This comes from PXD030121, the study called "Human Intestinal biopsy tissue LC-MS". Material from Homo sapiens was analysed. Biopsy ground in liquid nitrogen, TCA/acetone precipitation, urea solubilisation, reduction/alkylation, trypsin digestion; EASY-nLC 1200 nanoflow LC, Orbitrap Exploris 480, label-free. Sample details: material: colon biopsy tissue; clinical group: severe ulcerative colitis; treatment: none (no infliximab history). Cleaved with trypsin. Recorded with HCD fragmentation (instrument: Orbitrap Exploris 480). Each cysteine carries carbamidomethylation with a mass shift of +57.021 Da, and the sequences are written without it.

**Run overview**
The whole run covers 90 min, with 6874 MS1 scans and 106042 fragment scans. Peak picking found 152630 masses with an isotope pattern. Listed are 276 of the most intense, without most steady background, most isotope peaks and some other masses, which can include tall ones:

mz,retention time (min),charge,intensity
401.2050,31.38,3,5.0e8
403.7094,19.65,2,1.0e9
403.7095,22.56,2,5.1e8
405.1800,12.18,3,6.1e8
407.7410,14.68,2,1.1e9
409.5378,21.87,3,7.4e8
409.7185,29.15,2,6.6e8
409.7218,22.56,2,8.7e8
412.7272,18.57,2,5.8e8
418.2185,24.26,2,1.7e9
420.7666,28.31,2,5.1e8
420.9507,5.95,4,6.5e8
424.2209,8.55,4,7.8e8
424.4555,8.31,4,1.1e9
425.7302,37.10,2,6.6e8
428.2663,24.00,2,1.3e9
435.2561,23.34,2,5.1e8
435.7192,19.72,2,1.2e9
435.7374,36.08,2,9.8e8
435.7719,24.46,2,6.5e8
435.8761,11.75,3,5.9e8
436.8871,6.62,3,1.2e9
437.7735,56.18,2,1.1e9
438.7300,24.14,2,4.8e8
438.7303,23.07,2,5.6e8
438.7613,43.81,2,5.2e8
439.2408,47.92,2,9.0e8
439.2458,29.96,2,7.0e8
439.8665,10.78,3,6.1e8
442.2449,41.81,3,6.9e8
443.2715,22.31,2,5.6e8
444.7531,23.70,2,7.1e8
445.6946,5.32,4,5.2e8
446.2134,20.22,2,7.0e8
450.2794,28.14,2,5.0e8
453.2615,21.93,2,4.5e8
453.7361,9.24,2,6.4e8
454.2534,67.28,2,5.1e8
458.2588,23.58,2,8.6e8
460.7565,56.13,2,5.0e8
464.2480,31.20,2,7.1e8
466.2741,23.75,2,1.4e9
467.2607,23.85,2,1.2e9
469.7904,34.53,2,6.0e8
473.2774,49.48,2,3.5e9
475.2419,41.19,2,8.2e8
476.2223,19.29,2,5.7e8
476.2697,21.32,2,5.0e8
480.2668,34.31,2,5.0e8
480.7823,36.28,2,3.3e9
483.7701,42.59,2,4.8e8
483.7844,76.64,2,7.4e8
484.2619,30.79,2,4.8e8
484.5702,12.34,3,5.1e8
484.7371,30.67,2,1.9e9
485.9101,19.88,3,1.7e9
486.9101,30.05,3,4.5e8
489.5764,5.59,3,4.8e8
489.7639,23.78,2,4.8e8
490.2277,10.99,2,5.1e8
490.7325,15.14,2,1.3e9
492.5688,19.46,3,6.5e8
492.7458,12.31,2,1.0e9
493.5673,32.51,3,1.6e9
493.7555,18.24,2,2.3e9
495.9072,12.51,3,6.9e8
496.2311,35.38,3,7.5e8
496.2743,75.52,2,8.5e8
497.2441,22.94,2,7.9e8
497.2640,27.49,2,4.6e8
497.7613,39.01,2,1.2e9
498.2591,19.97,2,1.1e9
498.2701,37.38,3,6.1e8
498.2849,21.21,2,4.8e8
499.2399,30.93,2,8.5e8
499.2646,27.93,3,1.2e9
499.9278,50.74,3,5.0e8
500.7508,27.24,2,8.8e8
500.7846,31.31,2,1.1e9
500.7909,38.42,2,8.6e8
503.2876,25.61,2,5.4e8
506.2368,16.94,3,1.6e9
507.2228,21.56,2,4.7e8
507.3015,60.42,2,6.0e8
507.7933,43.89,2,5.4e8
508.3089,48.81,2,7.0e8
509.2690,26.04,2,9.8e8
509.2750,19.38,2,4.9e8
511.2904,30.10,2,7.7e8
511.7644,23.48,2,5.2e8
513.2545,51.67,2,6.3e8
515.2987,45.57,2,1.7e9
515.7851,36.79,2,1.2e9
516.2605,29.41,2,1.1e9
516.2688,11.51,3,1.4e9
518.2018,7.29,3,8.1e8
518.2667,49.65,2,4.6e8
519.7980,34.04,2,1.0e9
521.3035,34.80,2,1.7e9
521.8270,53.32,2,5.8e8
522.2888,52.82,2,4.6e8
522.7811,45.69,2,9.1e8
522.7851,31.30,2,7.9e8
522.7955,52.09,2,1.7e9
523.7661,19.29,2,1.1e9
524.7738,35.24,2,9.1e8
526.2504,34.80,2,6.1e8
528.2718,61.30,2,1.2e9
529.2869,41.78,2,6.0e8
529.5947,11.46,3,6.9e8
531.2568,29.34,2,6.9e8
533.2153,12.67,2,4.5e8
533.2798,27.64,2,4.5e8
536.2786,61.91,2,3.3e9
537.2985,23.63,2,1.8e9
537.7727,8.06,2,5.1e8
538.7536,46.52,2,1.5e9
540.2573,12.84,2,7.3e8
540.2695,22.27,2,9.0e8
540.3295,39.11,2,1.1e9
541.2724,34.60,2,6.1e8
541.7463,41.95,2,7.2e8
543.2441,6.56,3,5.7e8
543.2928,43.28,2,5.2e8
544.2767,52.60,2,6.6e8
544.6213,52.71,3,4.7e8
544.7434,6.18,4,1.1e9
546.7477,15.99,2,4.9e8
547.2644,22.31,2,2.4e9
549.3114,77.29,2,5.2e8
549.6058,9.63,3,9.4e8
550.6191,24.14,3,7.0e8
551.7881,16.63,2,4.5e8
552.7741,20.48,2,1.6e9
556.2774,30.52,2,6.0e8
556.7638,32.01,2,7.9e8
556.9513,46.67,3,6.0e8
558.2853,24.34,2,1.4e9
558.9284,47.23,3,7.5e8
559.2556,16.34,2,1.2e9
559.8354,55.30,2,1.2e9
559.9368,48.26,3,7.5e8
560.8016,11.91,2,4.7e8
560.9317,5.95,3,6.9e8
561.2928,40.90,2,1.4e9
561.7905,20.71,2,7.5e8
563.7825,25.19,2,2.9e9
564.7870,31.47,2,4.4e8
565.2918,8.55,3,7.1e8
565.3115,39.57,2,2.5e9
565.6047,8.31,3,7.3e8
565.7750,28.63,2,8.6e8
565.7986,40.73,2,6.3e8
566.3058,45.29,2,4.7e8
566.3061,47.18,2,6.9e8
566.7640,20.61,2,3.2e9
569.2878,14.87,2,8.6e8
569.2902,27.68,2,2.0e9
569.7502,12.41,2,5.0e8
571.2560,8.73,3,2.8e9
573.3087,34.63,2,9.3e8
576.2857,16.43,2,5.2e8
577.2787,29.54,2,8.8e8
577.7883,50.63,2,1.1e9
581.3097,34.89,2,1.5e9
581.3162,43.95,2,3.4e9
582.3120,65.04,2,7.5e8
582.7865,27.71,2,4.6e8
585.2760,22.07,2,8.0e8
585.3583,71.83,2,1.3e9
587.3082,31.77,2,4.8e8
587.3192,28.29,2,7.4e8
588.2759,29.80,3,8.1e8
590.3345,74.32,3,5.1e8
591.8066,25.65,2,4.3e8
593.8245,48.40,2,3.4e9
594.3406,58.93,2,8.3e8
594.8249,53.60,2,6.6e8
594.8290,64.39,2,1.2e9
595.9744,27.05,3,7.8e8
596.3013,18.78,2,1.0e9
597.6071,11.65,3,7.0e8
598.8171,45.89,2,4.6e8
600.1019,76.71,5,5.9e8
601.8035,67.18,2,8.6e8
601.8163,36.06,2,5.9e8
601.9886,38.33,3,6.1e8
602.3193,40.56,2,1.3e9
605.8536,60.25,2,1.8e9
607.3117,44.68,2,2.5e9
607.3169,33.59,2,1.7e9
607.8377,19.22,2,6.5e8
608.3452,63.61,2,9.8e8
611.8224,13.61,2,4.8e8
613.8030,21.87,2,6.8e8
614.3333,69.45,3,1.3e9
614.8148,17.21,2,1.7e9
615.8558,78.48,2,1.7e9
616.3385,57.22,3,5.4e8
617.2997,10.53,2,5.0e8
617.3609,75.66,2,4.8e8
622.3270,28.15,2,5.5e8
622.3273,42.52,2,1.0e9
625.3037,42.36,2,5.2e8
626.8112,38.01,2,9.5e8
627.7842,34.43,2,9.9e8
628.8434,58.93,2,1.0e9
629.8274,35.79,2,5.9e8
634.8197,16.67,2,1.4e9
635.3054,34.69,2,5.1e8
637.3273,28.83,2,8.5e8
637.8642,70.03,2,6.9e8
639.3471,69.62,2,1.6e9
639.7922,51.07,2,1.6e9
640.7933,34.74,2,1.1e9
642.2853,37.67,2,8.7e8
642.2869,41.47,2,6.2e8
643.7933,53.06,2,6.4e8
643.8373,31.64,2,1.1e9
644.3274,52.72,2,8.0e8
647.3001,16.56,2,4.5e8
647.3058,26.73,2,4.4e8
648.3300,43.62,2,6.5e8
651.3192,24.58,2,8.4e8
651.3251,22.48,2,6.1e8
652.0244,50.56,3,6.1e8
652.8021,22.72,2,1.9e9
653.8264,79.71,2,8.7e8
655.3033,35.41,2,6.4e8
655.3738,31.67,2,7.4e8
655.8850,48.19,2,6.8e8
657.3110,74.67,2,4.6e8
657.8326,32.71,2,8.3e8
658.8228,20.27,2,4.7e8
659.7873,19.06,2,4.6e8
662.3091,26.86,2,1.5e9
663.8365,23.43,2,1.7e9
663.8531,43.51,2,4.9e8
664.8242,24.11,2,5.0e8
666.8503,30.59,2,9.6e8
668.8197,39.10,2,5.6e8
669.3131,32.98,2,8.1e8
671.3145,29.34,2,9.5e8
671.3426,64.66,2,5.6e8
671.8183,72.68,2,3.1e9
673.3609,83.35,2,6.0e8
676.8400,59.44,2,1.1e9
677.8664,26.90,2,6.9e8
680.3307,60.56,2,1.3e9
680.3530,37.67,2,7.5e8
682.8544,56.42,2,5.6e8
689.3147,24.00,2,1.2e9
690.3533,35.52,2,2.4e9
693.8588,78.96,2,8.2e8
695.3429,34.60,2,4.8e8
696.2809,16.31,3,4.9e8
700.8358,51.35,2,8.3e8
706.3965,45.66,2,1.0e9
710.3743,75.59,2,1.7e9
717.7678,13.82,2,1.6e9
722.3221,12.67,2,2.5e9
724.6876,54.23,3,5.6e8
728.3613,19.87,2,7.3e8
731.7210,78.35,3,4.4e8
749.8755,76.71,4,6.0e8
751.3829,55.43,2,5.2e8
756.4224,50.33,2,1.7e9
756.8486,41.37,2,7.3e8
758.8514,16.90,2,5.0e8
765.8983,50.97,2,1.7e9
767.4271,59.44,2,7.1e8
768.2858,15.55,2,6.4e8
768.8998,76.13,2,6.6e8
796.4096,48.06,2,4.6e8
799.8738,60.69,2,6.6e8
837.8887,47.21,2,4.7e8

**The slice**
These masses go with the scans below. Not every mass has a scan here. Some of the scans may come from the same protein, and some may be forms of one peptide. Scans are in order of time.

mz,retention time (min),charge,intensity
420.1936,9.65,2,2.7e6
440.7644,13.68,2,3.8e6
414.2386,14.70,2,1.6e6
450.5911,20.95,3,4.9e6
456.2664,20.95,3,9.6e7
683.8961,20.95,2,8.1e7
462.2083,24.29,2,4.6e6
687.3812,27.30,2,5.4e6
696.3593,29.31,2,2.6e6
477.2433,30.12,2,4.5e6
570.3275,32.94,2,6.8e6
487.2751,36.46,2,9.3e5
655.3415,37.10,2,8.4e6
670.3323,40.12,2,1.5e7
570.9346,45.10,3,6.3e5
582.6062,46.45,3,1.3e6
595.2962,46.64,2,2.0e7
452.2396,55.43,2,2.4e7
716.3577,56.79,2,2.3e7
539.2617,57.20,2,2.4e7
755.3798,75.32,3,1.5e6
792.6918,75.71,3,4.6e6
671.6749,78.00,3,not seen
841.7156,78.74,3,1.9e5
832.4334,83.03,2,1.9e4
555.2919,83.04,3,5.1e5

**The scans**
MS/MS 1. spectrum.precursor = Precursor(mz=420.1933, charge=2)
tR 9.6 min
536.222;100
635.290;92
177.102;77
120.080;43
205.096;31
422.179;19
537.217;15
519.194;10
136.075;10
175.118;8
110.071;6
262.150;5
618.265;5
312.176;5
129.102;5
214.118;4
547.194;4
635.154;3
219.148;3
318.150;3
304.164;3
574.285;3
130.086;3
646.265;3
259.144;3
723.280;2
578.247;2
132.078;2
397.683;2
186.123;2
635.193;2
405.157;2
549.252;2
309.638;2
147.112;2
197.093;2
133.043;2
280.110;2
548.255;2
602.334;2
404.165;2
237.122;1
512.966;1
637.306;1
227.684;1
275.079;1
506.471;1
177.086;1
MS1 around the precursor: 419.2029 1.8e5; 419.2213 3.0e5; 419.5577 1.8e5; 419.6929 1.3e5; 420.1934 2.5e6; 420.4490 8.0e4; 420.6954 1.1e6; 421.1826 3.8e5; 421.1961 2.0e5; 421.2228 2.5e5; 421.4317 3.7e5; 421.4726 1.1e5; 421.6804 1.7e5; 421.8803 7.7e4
Peak assignments:
ion	m/z
y1	175.118
y2	262.150
y3	422.179
y4	536.222
y5	635.290
y5++	318.150
b2	205.096
b3	304.164
y3-H2O	404.165
y3-NH3	405.157
y4-NH3	519.194
y5-NH3	618.265
y5-NH3++	309.638
a2	177.102
internal VN-CO	186.123
internal VN	214.118
internal NC	275.079
imm F	120.080
imm C(cam)	133.043
Peptide candidates:
* GFVNCSR [99%]
Protein: Eosinophil peroxidase (EPX, P11678)

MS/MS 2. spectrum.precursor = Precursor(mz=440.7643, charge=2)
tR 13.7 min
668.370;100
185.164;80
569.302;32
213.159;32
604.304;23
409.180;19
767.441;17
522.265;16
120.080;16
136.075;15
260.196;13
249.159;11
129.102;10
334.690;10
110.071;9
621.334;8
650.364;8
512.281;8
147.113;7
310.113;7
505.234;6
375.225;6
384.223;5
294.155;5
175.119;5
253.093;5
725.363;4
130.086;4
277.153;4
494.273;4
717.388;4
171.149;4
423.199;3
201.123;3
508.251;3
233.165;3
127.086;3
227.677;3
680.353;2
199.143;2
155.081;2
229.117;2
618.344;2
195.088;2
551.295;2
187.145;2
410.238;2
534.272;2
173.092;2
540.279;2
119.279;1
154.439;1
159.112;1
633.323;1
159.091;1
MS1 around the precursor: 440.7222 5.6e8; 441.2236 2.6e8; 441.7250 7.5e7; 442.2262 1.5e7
Peak assignments:
ion	m/z
y1	147.113
y2	260.196
y3	375.225
y4	512.281
y5	569.302
y6	668.370
y6++	334.690
y7	767.441
y7++	384.223
b2	213.159
b6	621.334
y1-H2O	129.102
y1-NH3	130.086
y4-H2O	494.273
y5-H2O	551.295
y6-H2O	650.364
a2	185.164
internal VV-CO	171.149
internal GH	195.088
internal VV	199.143
internal DL-CO	201.123
internal DL	229.117
internal HD	253.093
internal VGH	294.155
internal GHD	310.113
internal VGHD	409.180
internal GHDL	423.199
imm H	110.071
Peptide candidates:
* LVVGHDLK [99%]
Protein: Interferon-stimulated gene 20 kDa protein (ISG20, Q96AZ6)

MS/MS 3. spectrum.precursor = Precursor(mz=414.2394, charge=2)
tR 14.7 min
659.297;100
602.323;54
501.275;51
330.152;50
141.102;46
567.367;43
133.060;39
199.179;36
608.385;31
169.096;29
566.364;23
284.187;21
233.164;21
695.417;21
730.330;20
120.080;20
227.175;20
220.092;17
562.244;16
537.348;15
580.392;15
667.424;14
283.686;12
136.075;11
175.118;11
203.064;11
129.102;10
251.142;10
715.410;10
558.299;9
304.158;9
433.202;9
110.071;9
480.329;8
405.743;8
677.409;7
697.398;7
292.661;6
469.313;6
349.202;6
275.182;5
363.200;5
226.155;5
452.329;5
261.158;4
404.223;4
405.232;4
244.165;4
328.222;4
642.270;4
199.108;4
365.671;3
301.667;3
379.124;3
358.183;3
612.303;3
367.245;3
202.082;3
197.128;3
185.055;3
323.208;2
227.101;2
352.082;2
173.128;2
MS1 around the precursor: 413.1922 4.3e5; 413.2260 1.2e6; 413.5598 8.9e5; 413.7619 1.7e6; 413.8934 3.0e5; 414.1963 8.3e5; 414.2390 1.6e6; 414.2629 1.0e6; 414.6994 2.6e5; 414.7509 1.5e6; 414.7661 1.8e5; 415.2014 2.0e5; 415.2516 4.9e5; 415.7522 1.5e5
Peak assignments:
ion	m/z
y1	133.060
y2	220.092
b3	367.245
b4	480.329
b5	537.348
b6	608.385
b7	695.417
y2-H2O	202.082
y2-NH3	203.064
b7-H2O	677.409
a6	580.392
a7	667.424
prec-H2O++	405.232
Peptide candidates:
* RPLLGASN [98%]
Protein: Eosinophil peroxidase (EPX, P11678)

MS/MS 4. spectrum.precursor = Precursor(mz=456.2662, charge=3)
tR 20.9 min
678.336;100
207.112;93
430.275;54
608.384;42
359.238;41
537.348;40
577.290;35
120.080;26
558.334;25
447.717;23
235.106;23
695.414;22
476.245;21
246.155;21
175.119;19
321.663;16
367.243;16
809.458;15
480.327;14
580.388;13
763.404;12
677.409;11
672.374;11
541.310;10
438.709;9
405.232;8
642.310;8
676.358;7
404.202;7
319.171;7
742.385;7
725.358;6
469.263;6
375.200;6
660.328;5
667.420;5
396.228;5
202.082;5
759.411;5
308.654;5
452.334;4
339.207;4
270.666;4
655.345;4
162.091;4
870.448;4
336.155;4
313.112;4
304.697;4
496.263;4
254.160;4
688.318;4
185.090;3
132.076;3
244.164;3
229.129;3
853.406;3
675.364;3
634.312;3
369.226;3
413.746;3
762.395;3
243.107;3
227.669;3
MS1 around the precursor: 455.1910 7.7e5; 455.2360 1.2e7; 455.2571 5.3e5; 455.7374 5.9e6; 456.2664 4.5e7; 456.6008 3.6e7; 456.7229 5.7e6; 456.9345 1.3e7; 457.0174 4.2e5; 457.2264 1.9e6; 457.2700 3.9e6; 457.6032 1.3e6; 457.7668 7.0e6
Compared with scan 3, this peptide measures about 539.31 Da heavier. Recurring here: that scan's b3, b4, b5, b6 and b7. Shifted by that mass: scan 3's y1 to 672.374 (y6 here), y2 to 759.411 (y7 here).
Peak assignments:
ion	m/z
y1	175.119
y2	246.155
y3	359.238
y4	430.275
y5	558.334
y6	672.374
y7	759.411
b2	254.160
b3	367.243
b4	480.327
b5	537.348
b6	608.384
b6++	304.697
b7	695.414
b8	809.458
b8++	405.232
b9++	469.263
y2-NH3	229.129
y5-NH3	541.310
y6-NH3	655.345
y7-NH3	742.385
b7-H2O	677.409
b7-H2O++	339.207
b8-H2O++	396.228
b10-NH3++	496.263
a4	452.334
a6	580.388
a7	667.420
internal SN	202.082
internal NQ	243.107
Peptide candidates:
* RPLLGASNQALAR [99%]
Protein: Eosinophil peroxidase (EPX, P11678)

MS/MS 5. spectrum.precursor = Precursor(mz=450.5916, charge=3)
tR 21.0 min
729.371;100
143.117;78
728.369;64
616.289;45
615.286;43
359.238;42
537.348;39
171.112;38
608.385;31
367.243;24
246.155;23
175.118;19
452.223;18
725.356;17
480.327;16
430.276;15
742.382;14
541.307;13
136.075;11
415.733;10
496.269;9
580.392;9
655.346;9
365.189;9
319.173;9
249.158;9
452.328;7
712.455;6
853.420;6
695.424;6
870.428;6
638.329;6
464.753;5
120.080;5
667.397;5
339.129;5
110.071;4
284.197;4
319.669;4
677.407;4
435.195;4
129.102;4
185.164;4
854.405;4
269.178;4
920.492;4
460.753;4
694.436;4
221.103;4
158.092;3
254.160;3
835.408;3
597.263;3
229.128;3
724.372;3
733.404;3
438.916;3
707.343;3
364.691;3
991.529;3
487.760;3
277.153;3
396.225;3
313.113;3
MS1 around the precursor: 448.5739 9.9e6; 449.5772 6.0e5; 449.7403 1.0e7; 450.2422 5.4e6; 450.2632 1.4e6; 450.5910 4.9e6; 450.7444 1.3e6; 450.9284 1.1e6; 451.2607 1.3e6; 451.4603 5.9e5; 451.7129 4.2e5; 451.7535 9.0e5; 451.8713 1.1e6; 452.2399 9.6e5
Peak assignments:
ion	m/z
y1	175.118
y2	246.155
y3	359.238
y4	430.276
y5	541.307
y6	655.346
y7	742.382
b2	254.160
b3	367.243
b4	480.327
b5	537.348
b5++	269.178
b6	608.385
b9	920.492
b9++	460.753
b10	991.529
b10++	496.269
y1-NH3	158.092
y2-NH3	229.128
y6-NH3++	319.669
y7-H2O	724.372
y7-NH3	725.356
b7-H2O	677.407
b8-H2O++	396.225
a6	580.392
internal LLG	284.197
internal SNQ(-17.03)	313.113
Peptide candidates:
* RPLLGASNQ(-17.03)ALAR [40%]
* RPLLGASN(-17.03)QALAR [35%]
Protein: Eosinophil peroxidase (EPX, P11678), if the peptide is right

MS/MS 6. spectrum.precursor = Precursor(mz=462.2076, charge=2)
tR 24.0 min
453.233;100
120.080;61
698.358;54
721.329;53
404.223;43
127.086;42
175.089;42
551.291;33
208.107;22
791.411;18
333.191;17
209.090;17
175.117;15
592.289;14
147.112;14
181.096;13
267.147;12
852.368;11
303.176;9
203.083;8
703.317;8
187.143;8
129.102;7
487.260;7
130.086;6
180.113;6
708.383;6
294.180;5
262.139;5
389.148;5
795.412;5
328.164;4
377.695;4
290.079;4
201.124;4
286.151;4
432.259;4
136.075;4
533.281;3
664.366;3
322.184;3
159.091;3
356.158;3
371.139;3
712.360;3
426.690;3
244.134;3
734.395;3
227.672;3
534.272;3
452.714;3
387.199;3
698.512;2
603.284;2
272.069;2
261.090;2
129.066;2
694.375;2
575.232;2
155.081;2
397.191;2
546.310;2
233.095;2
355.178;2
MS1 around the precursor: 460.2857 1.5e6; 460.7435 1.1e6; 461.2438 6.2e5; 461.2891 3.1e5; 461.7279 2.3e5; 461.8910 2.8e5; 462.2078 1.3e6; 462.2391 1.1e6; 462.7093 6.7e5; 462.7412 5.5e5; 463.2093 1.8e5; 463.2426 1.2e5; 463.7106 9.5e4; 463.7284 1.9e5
Peak assignments:
ion	m/z
y1	147.112
y2	333.191
y3	432.259
y4	592.289
y5	721.329
y6	852.368
y6++	426.690
b2	203.083
y1-H2O	129.102
y1-NH3	130.086
y5-H2O	703.317
a2	175.089
internal ECV-H2O	371.139
internal ECV	389.148
imm W	159.091
Peptide candidates:
* AMECVWK [99%]
Protein: Neutrophil cytosol factor 2 (NCF2, P19878)
Likely interfering peptide: QPFFTQR (2+, m/z 462.24): y1 175.117, y2 303.176, y3 404.223, y4 551.291, y5 698.358, y6 795.412

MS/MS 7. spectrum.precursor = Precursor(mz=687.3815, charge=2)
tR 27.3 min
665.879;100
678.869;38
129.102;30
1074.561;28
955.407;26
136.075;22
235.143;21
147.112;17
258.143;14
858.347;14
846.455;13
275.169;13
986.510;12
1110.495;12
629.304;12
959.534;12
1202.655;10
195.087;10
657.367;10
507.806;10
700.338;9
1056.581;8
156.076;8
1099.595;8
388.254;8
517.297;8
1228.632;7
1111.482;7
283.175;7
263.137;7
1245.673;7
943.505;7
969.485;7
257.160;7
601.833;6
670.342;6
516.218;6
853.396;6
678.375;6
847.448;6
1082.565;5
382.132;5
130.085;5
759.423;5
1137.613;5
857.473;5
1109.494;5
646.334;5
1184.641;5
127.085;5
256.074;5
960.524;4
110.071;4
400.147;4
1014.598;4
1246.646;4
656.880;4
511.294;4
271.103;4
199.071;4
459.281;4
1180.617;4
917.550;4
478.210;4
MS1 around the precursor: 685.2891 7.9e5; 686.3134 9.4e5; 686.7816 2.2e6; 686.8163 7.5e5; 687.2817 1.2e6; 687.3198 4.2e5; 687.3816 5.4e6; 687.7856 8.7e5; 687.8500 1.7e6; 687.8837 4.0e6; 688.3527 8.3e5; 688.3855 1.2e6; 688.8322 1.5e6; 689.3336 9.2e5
Peak assignments:
ion	m/z
y1	147.112
y2	275.169
y3	388.254
y4	517.297
y5	646.334
y6	759.423
y7	846.455
y8	959.534
y9	1074.561
y10	1202.655
y10++	601.833
b7	857.473
b8	986.510
b9	1099.595
y1-H2O	129.102
y1-NH3	130.085
y2-H2O	257.160
y2-NH3	258.143
y5-NH3	629.304
y10-H2O	1184.641
b2-NH3	283.175
b8-NH3	969.485
b9-NH3	1082.565
prec-H2O++	678.375
prec-NH3++	678.869
Peptide candidates:
* K(+43.01)KDLSLEEIQK [55%]
* (+43.01)-KKDLSLEEIQK [25%]
* KK(+43.01)DLSLEEIQK [10%]
Protein: Stathmin (STMN1, P16949) (or a close relative)

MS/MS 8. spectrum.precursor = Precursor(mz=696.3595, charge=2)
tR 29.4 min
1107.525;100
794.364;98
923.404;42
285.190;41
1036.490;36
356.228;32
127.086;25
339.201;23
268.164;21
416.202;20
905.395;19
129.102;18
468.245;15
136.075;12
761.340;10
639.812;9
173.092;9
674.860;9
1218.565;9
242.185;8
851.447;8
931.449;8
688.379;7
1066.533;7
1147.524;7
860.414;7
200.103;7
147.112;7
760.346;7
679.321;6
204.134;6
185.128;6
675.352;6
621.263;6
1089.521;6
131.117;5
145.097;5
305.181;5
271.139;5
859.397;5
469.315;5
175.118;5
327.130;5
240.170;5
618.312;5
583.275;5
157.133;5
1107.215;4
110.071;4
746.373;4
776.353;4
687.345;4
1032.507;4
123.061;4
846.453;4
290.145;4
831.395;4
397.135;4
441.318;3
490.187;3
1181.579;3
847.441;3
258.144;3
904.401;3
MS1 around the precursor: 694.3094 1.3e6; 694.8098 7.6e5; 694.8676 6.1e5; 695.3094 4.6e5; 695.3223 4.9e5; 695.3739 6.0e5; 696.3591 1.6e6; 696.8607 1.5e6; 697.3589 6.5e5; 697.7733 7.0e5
Peak assignments:
ion	m/z
y1	147.112
y2	204.134
y3	305.181
y4	468.245
y5	583.275
y7	794.364
y8	923.404
y9	1036.490
y10	1107.525
y11++	639.812
b2	285.190
b3	356.228
b4	469.315
y1-H2O	129.102
y7-H2O	776.353
y8-H2O	905.395
y10-H2O	1089.521
b2-NH3	268.164
b3-NH3	339.201
a4	441.318
prec-H2O++	687.345
internal AI-CO	157.133
internal AI	185.128
internal PND	327.130
imm Y	136.075
Peptide candidates:
* LK(+43.01)AIEPNDYTGK [90%]
Protein: Gamma-glutamylcyclotransferase (GGCT, O75223)

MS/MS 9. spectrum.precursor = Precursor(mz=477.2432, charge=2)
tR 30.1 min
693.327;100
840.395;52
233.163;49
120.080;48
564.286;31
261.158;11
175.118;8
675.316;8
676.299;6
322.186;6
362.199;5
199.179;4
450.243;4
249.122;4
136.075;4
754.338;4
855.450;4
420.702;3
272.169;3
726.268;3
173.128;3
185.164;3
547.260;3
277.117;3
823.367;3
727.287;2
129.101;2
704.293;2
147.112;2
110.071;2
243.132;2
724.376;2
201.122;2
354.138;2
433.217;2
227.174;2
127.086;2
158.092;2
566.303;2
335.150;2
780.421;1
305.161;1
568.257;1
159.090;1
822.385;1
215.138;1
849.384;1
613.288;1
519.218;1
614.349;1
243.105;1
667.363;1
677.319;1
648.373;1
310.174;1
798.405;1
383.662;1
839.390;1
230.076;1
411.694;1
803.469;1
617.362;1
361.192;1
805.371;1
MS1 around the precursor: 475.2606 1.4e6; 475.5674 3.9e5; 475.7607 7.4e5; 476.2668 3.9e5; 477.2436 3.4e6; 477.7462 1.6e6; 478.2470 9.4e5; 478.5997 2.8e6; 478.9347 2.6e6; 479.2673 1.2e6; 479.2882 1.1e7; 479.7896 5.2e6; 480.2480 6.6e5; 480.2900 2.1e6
Peak assignments:
ion	m/z
y1	175.118
y2	322.186
y3	450.243
y4	564.286
y5	693.327
y6	840.395
y6++	420.702
b2	261.158
y1-NH3	158.092
y2-NH3	305.161
y3-NH3	433.217
y4-NH3	547.260
y5-H2O	675.316
y5-NH3	676.299
y6-H2O	822.385
y6-NH3	823.367
y6-H2O++	411.694
a2	233.163
internal NQ	243.105
internal FE-CO	249.122
internal FE	277.117
internal FENQ	519.218
imm F	120.080
Peptide candidates:
* LFENQFR [99%]
Protein: Eosinophil peroxidase (EPX, P11678)

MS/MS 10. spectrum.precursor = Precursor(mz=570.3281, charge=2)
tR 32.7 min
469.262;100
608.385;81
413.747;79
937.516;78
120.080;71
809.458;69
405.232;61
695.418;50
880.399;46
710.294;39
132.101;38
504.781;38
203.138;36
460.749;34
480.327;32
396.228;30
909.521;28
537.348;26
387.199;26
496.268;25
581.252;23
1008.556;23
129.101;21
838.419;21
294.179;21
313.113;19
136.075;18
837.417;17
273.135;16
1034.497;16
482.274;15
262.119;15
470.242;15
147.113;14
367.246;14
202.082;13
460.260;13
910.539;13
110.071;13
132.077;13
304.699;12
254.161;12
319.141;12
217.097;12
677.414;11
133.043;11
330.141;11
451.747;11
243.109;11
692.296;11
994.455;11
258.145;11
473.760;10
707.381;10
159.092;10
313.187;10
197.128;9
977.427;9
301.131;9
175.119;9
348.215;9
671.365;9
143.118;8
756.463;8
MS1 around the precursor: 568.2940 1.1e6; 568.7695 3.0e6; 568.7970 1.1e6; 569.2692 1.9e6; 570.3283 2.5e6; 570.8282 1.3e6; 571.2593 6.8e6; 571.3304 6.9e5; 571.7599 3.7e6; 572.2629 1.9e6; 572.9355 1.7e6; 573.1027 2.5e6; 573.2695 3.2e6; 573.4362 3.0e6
Compared with scan 4, the neutral mass is about 227.14 Da lighter. The peaks in common include scan 4's b4, b5, b6, b6++, b7, b8, b8++ and b9++. Moved by the same mass: that scan's y3 to 132.101 (y1 here), y4 to 203.138 (y2 here).
Peak assignments:
ion	m/z
y1	132.101
y2	203.138
b2	254.161
b3	367.246
b4	480.327
b5	537.348
b6	608.385
b6++	304.699
b7	695.418
b7++	348.215
b8	809.458
b8++	405.232
b9	937.516
b9++	469.262
b10	1008.556
b10++	504.781
y3-H2O	313.187
b7-H2O	677.414
b8-H2O++	396.228
b9-H2O++	460.260
b9-NH3++	460.749
b10-NH3++	496.268
a9	909.521
internal SN	202.082
internal NQ	243.109
internal SNQ	330.141
Peptide candidates:
* RPLLGASNQAL [99%]
Protein: Eosinophil peroxidase (EPX, P11678)

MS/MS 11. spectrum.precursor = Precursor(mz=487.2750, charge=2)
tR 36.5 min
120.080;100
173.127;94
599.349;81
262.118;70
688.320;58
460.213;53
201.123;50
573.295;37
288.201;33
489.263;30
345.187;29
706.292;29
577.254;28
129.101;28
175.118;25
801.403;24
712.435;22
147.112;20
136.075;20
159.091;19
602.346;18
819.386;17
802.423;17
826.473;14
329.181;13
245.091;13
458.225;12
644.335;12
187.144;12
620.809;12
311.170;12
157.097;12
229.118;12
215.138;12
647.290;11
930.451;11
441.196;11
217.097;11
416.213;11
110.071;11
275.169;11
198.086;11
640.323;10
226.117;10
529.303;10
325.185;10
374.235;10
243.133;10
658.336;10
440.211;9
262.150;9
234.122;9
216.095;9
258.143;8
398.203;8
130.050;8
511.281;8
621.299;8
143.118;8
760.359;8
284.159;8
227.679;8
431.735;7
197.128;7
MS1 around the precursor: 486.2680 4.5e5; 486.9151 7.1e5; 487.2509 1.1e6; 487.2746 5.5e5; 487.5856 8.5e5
Peak assignments:
ion	m/z
y1	147.112
y2	275.169
y3	374.235
y5	599.349
y6	712.435
y7	826.473
b2	262.118
y1-H2O	129.101
y2-NH3	258.143
b2-NH3	245.091
a2	234.122
internal NLP	325.185
imm F	120.080
Peptide candidates:
* FNLPQVQK [99%]
Protein: Galactose-3-O-sulfotransferase 2 (GAL3ST2, Q9H3Q3)

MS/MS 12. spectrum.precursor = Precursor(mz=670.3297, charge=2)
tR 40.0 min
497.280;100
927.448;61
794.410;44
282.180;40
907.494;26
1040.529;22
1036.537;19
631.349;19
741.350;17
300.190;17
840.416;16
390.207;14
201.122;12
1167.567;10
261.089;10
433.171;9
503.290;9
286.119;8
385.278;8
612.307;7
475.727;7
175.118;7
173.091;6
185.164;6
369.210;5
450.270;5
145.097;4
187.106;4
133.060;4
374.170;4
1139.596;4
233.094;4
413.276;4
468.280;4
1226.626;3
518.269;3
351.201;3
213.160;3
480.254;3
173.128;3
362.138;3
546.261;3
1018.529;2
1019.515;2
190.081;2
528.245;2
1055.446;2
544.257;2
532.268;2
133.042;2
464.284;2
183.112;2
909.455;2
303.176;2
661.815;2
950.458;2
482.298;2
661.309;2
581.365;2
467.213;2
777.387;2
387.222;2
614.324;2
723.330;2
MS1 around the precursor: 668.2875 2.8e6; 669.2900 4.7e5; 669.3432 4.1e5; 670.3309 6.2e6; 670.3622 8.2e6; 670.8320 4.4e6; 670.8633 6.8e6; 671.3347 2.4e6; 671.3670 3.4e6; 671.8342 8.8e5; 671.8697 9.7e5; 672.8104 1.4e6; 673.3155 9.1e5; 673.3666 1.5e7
Peak assignments:
ion	m/z
y1	175.118
y2	303.176
y3	390.207
y4	503.290
y5	631.349
y6	794.410
y7	907.494
y8	1036.537
y9	1167.567
b2	173.091
b4	433.171
b5	546.261
b8	950.458
y5-NH3	614.324
y6-NH3	777.387
y8-H2O	1018.529
y8-NH3	1019.515
b3-H2O	286.119
b5-H2O	528.245
a2	145.097
prec-NH3++	661.815
internal TME	362.138
internal MEL	374.170
Peptide candidates:
* ATMELYQISQR [90%]
Protein: Interferon-stimulated gene 20 kDa protein (ISG20, Q96AZ6)
Likely interfering peptide: LSVISVEDPPQR (2+, m/z 670.36): b2 201.122, b3 300.190, b4 413.276, y4 497.280, y5 612.307, y6 741.350, y7 840.416, y8 927.448, y9 1040.529, y10 1139.596, y11 1226.626

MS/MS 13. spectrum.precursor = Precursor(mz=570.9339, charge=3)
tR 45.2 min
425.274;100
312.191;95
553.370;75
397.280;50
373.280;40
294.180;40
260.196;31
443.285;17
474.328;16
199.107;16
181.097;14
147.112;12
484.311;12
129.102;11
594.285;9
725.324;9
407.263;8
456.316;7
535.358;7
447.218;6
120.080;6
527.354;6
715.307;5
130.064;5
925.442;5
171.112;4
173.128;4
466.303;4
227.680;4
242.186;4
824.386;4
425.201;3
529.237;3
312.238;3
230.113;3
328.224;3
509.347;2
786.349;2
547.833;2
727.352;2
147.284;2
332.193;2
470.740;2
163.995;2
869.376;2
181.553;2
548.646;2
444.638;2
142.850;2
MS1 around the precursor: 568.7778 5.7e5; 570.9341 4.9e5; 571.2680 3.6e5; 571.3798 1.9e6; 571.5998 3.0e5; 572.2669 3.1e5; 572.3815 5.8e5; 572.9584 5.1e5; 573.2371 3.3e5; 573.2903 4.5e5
Peak assignments:
ion	m/z
y1	147.112
y3	332.193
y4	447.218
y5	594.285
y6	725.324
y7	824.386
y8	925.442
b5	529.237
b6	715.307
b7	786.349
y1-H2O	129.102
imm F	120.080
Peptide candidates:
* KGNDNWATVMFN(+0.98)GQK [90%]
Protein: Neutrophil cytosol factor 2 (NCF2, P19878)

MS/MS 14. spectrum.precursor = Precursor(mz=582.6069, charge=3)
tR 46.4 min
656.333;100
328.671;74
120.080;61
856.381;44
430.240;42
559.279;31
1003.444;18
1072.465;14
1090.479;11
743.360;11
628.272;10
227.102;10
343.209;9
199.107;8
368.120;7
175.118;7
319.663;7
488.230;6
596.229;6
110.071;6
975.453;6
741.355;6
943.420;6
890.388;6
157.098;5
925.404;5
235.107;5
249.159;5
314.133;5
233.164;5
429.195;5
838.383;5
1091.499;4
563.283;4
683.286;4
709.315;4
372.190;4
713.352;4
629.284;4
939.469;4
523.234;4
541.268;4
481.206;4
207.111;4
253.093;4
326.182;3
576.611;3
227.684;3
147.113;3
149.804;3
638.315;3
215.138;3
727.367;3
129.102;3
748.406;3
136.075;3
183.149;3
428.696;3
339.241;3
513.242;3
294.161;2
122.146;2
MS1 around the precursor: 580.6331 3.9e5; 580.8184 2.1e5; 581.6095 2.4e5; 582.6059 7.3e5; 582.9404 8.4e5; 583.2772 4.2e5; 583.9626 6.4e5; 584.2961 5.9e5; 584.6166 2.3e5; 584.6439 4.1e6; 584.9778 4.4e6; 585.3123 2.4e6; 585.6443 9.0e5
Peak assignments:
ion	m/z
y1	175.118
y3	343.209
y4	430.240
y5	559.279
y6	656.333
y6++	328.671
y7	743.360
y7++	372.190
b4	513.242
b5	628.272
b6	741.355
b7	856.381
b7++	428.696
b8	1003.444
b9	1090.479
y3-NH3	326.182
y4-NH3++	207.111
y5-H2O	541.268
y6-H2O	638.315
y6-H2O++	319.663
b7-H2O	838.383
b9-H2O	1072.465
a2	233.164
a8	975.453
prec-H2O+++	576.611
internal PE-CO	199.107
internal PE	227.102
internal FS	235.107
internal DH	253.093
internal SPE	314.133
internal DHD	368.120
internal IDHD	481.206
imm H	110.071
imm F	120.080
Peptide candidates:
* FIDHDLDFSPESPAR [99%]
Protein: Eosinophil peroxidase (EPX, P11678)

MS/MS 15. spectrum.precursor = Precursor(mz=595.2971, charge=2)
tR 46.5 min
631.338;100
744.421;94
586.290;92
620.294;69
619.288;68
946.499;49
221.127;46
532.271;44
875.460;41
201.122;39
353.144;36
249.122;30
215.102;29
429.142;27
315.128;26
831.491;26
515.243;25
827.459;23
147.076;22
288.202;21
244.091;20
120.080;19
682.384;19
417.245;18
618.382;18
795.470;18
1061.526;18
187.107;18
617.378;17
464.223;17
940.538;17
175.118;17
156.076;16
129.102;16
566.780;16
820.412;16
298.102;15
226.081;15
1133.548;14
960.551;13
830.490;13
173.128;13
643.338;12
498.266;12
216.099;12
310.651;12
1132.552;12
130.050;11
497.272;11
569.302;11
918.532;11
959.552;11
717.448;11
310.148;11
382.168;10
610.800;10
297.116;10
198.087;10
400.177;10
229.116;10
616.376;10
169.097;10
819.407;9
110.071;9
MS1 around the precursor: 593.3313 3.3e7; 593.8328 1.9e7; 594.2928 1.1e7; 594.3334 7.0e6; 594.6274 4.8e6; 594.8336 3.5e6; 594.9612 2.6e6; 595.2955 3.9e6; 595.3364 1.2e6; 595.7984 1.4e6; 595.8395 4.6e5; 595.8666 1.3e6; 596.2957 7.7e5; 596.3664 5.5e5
Peak assignments:
ion	m/z
y1	175.118
y2	288.202
y3	417.245
y4	532.271
y5	631.338
y6	744.421
y7	875.460
y8	946.499
y9	1061.526
b2	244.091
b3	315.128
y4-NH3	515.243
b2-H2O	226.081
b3-H2O	297.116
b3-NH3	298.102
b4-NH3	429.142
a2	216.099
prec-H2O++	586.290
internal VD-CO	187.107
internal VD	215.102
Peptide candidates:
* QDAMLVDELR [99%]
Protein: Eosinophil peroxidase (EPX, P11678)

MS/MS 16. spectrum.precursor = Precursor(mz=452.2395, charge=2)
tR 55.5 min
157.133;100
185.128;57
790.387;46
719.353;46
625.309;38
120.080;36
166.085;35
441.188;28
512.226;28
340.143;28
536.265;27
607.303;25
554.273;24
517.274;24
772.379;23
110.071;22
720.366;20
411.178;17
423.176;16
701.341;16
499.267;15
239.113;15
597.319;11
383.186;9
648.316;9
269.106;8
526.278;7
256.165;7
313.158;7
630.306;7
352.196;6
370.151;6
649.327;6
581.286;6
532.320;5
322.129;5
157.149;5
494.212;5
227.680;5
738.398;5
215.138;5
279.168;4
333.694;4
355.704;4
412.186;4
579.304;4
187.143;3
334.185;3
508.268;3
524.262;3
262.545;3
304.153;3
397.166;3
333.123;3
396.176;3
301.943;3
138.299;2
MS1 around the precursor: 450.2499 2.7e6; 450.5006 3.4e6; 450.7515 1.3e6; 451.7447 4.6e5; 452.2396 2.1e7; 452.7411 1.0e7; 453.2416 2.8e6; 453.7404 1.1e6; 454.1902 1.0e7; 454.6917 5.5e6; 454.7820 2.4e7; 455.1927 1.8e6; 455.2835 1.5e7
Peak assignments:
ion	m/z
y1	166.085
y2	279.168
y4	517.274
y5	648.316
y6	719.353
y7	790.387
b2	185.128
b3	256.165
b5	524.262
b6	625.309
b6++	313.158
b7	738.398
y4-H2O	499.267
y5-H2O	630.306
y6-H2O	701.341
y7-H2O	772.379
b6-H2O	607.303
b6-H2O++	304.153
a2	157.133
internal TL-CO	187.143
internal TL	215.138
internal HT	239.113
internal MH	269.106
internal HTL-H2O	334.185
internal AMH	340.143
internal HTL	352.196
internal MHT	370.151
internal AAMH	411.178
internal AMHT	441.188
imm H	110.071
imm F	120.080
Peptide candidates:
* LAAMHTLF [99%]
Protein: Eosinophil peroxidase (EPX, P11678)

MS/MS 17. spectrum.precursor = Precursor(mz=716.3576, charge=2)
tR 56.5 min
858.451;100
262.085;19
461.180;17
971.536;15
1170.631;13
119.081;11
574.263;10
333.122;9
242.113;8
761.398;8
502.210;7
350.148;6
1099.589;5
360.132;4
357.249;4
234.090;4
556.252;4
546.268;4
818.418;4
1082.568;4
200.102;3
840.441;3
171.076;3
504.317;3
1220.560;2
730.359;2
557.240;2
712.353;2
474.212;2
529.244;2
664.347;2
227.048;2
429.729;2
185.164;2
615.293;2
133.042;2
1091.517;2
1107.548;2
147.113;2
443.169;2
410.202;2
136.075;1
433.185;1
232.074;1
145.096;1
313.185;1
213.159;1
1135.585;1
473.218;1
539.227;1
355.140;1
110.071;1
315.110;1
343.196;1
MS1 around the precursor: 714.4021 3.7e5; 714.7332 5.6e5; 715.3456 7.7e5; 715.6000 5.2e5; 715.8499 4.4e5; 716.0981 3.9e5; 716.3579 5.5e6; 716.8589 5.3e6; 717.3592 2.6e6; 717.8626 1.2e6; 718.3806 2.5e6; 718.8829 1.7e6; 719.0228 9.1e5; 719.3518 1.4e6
Peak assignments:
ion	m/z
y1	147.113
y3	357.249
y4	504.317
y5	664.347
y6	761.398
y7	858.451
y7++	429.729
y8	971.536
y9	1099.589
y10	1170.631
b2	262.085
b3	333.122
b4	461.180
b5	574.263
y9-NH3	1082.568
b3-H2O	315.110
b4-H2O	443.169
b5-H2O	556.252
b5-NH3	557.240
a2	234.090
a4	433.185
a5	546.268
internal AQ	200.102
internal CA	232.074
internal AQL	313.185
internal PPC	355.140
internal CAQ	360.132
internal CAQL	473.218
internal PPCF	502.210
internal PCFPI	615.293
imm C(cam)	133.042
Peptide candidates:
* TCAQLPPCFPIK [99%]
Protein: Eosinophil peroxidase (EPX, P11678)

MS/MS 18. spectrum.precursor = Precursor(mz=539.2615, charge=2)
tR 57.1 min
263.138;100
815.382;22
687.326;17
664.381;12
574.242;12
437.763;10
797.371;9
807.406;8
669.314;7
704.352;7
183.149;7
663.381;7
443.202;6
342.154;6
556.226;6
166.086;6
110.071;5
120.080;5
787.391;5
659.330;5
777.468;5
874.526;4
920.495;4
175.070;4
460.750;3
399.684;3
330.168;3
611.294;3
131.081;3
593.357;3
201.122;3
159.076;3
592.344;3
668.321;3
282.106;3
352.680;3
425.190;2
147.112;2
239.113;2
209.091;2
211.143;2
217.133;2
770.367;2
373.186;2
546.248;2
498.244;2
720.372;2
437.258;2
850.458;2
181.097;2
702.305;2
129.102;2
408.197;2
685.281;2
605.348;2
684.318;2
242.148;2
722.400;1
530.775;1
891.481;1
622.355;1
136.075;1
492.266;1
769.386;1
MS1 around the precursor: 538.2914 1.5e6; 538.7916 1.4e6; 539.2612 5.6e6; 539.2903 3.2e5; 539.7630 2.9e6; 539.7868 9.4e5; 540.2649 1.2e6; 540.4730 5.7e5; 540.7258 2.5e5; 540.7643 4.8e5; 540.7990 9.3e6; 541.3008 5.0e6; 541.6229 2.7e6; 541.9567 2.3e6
Peak assignments:
ion	m/z
y1	166.086
y2	263.138
b3	342.154
b4	443.202
b5	574.242
b6	687.326
b7	815.382
b7++	408.197
y3-H2O	373.186
b4-H2O	425.190
b5-H2O	556.226
b6-H2O	669.314
b7-H2O	797.371
b7-NH3++	399.684
a5	546.248
a6	659.330
a7	787.391
internal HT	239.113
internal LQ	242.148
imm H	110.071
imm F	120.080
Peptide candidates:
* FGHTMLQPF [99%]
Protein: Eosinophil peroxidase (EPX, P11678)

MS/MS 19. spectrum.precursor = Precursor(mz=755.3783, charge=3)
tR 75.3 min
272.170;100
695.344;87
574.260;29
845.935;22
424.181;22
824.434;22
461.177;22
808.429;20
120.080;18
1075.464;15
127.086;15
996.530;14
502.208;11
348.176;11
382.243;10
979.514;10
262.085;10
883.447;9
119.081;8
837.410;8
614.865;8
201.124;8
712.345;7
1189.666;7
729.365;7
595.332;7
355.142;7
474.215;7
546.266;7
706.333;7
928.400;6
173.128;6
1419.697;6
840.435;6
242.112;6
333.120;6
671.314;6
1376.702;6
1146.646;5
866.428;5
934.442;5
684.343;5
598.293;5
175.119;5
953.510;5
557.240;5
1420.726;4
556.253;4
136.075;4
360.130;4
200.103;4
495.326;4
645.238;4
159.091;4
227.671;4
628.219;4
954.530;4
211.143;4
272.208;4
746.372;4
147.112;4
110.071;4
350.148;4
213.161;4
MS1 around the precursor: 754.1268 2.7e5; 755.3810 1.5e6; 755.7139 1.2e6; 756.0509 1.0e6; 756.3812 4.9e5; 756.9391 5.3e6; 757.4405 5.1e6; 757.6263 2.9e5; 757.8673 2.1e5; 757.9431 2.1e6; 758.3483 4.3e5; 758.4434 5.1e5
Compared with scan 17, this peptide measures about 832.41 Da heavier. Shared peaks include scan 17's b2, b3, b4 and b5. Moved by the same mass, divided by the ion's charge: scan 17's y1 to 979.514 (y8 here), y3 to 1189.666 (y10 here), y7++ to 845.935 (y14++ here).
Peak assignments:
ion	m/z
y1	175.119
y2	272.170
y5	598.293
y6	695.344
y6++	348.176
y7	808.429
y8	979.514
y10	1189.666
y10++	595.332
y14++	845.935
b2	262.085
b3	333.120
b4	461.177
b5	574.260
b6	671.314
b8	928.400
b9	1075.464
b5-H2O	556.253
b5-NH3	557.240
a5	546.266
internal AQ	200.103
internal LP	211.143
internal PPC	355.142
internal CAQ	360.130
internal PIK(+43.01)	382.243
internal PPND	424.181
internal PIK(+43.01)I	495.326
internal PPCF	502.208
internal PPCFPI	712.345
imm F	120.080
Peptide candidates:
* TCAQLPPCFPIK(+43.01)IPPNDPR [90%]
Protein: Eosinophil peroxidase (EPX, P11678)

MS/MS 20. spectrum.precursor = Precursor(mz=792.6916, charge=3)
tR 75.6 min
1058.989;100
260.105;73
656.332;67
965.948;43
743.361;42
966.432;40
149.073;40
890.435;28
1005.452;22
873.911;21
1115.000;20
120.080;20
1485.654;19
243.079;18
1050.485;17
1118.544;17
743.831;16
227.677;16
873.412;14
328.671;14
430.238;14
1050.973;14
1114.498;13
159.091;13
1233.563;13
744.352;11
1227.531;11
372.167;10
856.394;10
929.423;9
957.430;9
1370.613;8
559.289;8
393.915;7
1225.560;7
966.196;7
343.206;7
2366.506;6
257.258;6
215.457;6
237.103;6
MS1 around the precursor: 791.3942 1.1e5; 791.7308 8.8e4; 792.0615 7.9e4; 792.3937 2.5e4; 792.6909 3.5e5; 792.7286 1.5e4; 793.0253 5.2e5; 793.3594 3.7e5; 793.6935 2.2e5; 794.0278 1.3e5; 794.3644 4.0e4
Compared with scan 14, this peptide measures about 630.25 Da heavier. Recurring here: that scan's y3, y4, y5, y6, y6++ and y7. Shifted by that mass, divided by the ion's charge: scan 14's b7++ to 743.831 (b12++ here).
Peak assignments:
ion	m/z
y3	343.206
y4	430.238
y5	559.289
y6	656.332
y6++	328.671
y7	743.361
y8	890.435
y9	1005.452
y10	1118.544
y11	1233.563
y12	1370.613
y13	1485.654
y15++	873.412
y17++	965.948
y18++	1058.989
b2	260.105
b12++	743.831
y17-NH3++	957.430
y18-NH3++	1050.485
y19-NH3++	1114.498
b2-NH3	243.079
internal QWG	372.167
imm F	120.080
imm W	159.091
y15++ isotope	873.911
y19-NH3++ isotope	1115.000
Peptide candidates:
* MQWGQFIDHDLDFSPESPAR [99%]
Protein: Eosinophil peroxidase (EPX, P11678)

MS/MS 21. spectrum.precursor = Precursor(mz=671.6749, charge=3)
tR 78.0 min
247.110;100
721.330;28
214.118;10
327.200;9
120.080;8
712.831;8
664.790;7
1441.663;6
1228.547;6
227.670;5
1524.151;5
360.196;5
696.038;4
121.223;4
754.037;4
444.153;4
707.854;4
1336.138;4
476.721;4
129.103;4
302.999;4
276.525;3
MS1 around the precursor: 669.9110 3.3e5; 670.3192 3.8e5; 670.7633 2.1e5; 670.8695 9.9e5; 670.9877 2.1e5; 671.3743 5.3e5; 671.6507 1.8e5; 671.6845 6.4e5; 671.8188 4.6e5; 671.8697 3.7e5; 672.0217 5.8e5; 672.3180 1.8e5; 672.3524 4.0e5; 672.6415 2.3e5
Peak assignments:
ion	m/z
y2	247.110
y3	360.196
b2	214.118
b3	327.200
b13	1441.663
b13++	721.330
b13-NH3++	712.831
Peptide candidates:
* VNLIGEHTDYNQGLVLPM [85%]
Protein: Galactokinase (GALK1, P51570)

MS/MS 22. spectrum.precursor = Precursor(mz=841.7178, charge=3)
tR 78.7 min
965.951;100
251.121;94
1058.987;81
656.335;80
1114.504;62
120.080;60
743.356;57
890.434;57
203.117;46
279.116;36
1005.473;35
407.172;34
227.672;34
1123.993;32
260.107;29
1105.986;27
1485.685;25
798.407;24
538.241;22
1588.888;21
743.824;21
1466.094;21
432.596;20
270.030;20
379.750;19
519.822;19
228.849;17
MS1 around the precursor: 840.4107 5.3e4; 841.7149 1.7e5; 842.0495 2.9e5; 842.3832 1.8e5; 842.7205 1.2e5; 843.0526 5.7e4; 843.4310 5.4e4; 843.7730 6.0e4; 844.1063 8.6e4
Against scan 20, this peptide measures about 147.08 Da heavier. Shared peaks include that scan's y6, y7, y8, y9, y17++ and y18++.
Peak assignments:
ion	m/z
y6	656.335
y7	743.356
y8	890.434
y9	1005.473
y17++	965.951
y18++	1058.987
b2	279.116
b3	407.172
y19-NH3++	1114.504
a2	251.121
internal MQ	260.107
imm F	120.080
Peptide candidates:
* FMQWGQFIDHDLDFSPESPAR [90%]
Protein: Eosinophil peroxidase (EPX, P11678)

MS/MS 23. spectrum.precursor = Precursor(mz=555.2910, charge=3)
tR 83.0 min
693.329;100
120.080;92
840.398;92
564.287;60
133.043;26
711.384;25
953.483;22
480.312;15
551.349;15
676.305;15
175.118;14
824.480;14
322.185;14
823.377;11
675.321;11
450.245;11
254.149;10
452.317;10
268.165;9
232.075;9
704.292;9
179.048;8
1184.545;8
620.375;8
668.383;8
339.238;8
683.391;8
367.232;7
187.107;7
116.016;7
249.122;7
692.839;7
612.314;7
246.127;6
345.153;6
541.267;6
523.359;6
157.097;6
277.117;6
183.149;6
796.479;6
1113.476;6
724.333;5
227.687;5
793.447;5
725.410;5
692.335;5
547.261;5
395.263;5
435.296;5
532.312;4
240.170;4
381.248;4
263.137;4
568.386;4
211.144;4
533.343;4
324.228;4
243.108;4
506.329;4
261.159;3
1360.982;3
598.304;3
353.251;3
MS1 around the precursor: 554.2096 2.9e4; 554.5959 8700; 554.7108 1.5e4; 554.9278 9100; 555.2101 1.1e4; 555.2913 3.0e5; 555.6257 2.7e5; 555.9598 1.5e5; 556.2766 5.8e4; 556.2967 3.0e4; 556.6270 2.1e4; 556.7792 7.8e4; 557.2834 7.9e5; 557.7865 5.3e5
Relative to scan 9, this peptide measures about 710.38 Da heavier. Shared peaks include scan 9's y1, y2, y3, y4, y5 and y6.
Peak assignments:
ion	m/z
y1	175.118
y2	322.185
y3	450.245
y4	564.287
y5	693.329
y6	840.398
y7	953.483
y9	1184.545
b2	157.097
b3	254.149
b4	367.232
b5	480.312
b6	551.349
b7	711.384
y4-NH3	547.261
y5-H2O	675.321
y5-NH3	676.305
y6-NH3	823.377
b6-H2O	533.343
a4	339.238
a6	523.359
a7	683.391
internal PL-CO	183.149
internal PL	211.144
internal AC	232.075
internal NQ	243.108
internal FE-CO	249.122
internal LF	261.159
internal GPL	268.165
internal FE	277.117
internal PLL	324.228
internal GPLL	381.248
internal PLLA	395.263
imm F	120.080
imm C(cam)	133.043
Peptide candidates:
* VGPLLACLFENQFR [99%]
Protein: Eosinophil peroxidase (EPX, P11678)

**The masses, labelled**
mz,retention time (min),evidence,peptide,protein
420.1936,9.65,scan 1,GFVNCSR,EPX
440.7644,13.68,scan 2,LVVGHDLK,ISG20
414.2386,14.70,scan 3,RPLLGASN,EPX
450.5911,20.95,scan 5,RPLLGASNQ(-17.03)ALAR (only a guess),"EPX, if the peptide is right"
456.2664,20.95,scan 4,RPLLGASNQALAR,EPX
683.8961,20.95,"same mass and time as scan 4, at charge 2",RPLLGASNQALAR,EPX
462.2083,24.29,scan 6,AMECVWK,NCF2
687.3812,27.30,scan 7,K(+43.01)KDLSLEEIQK (site uncertain),STMN1 (or a close relative)
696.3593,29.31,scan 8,LK(+43.01)AIEPNDYTGK,GGCT
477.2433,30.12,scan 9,LFENQFR,EPX
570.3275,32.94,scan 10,RPLLGASNQAL,EPX
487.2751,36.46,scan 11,FNLPQVQK,GAL3ST2
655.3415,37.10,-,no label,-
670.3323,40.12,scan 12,ATMELYQISQR,ISG20
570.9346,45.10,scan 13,KGNDNWATVMFN(+0.98)GQK,NCF2
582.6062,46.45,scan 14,FIDHDLDFSPESPAR,EPX
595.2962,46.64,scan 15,QDAMLVDELR,EPX
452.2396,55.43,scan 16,LAAMHTLF,EPX
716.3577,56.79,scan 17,TCAQLPPCFPIK,EPX
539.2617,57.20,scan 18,FGHTMLQPF,EPX
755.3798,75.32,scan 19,TCAQLPPCFPIK(+43.01)IPPNDPR,EPX
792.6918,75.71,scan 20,MQWGQFIDHDLDFSPESPAR,EPX
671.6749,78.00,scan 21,VNLIGEHTDYNQGLVLPM,GALK1
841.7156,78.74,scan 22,FMQWGQFIDHDLDFSPESPAR,EPX
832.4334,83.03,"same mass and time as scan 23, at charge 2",VGPLLACLFENQFR,EPX
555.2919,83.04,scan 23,VGPLLACLFENQFR,EPX

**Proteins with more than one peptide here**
- Scans 1, 3, 4, 9, 10, 14, 15, 16, 17, 18, 19, 20, 22 and 23: 14 peptides of Eosinophil peroxidase (EPX, P11678). These scans cover residues 157-169, 224-244, 256-274, 384-391, 472-480, 532-541, 629-642 and 697-703 of its 715 residues. Scan 5 may belong here too.
- Scans 2 and 12: 2 peptides of Interferon-stimulated gene 20 kDa protein (ISG20, Q96AZ6). These scans cover residues 85-92 and 157-167 of its 181 residues.
- Scans 6 and 13: 2 peptides of Neutrophil cytosol factor 2 (NCF2, P19878). These scans cover residues 162-168 and 272-286 of its 526 residues.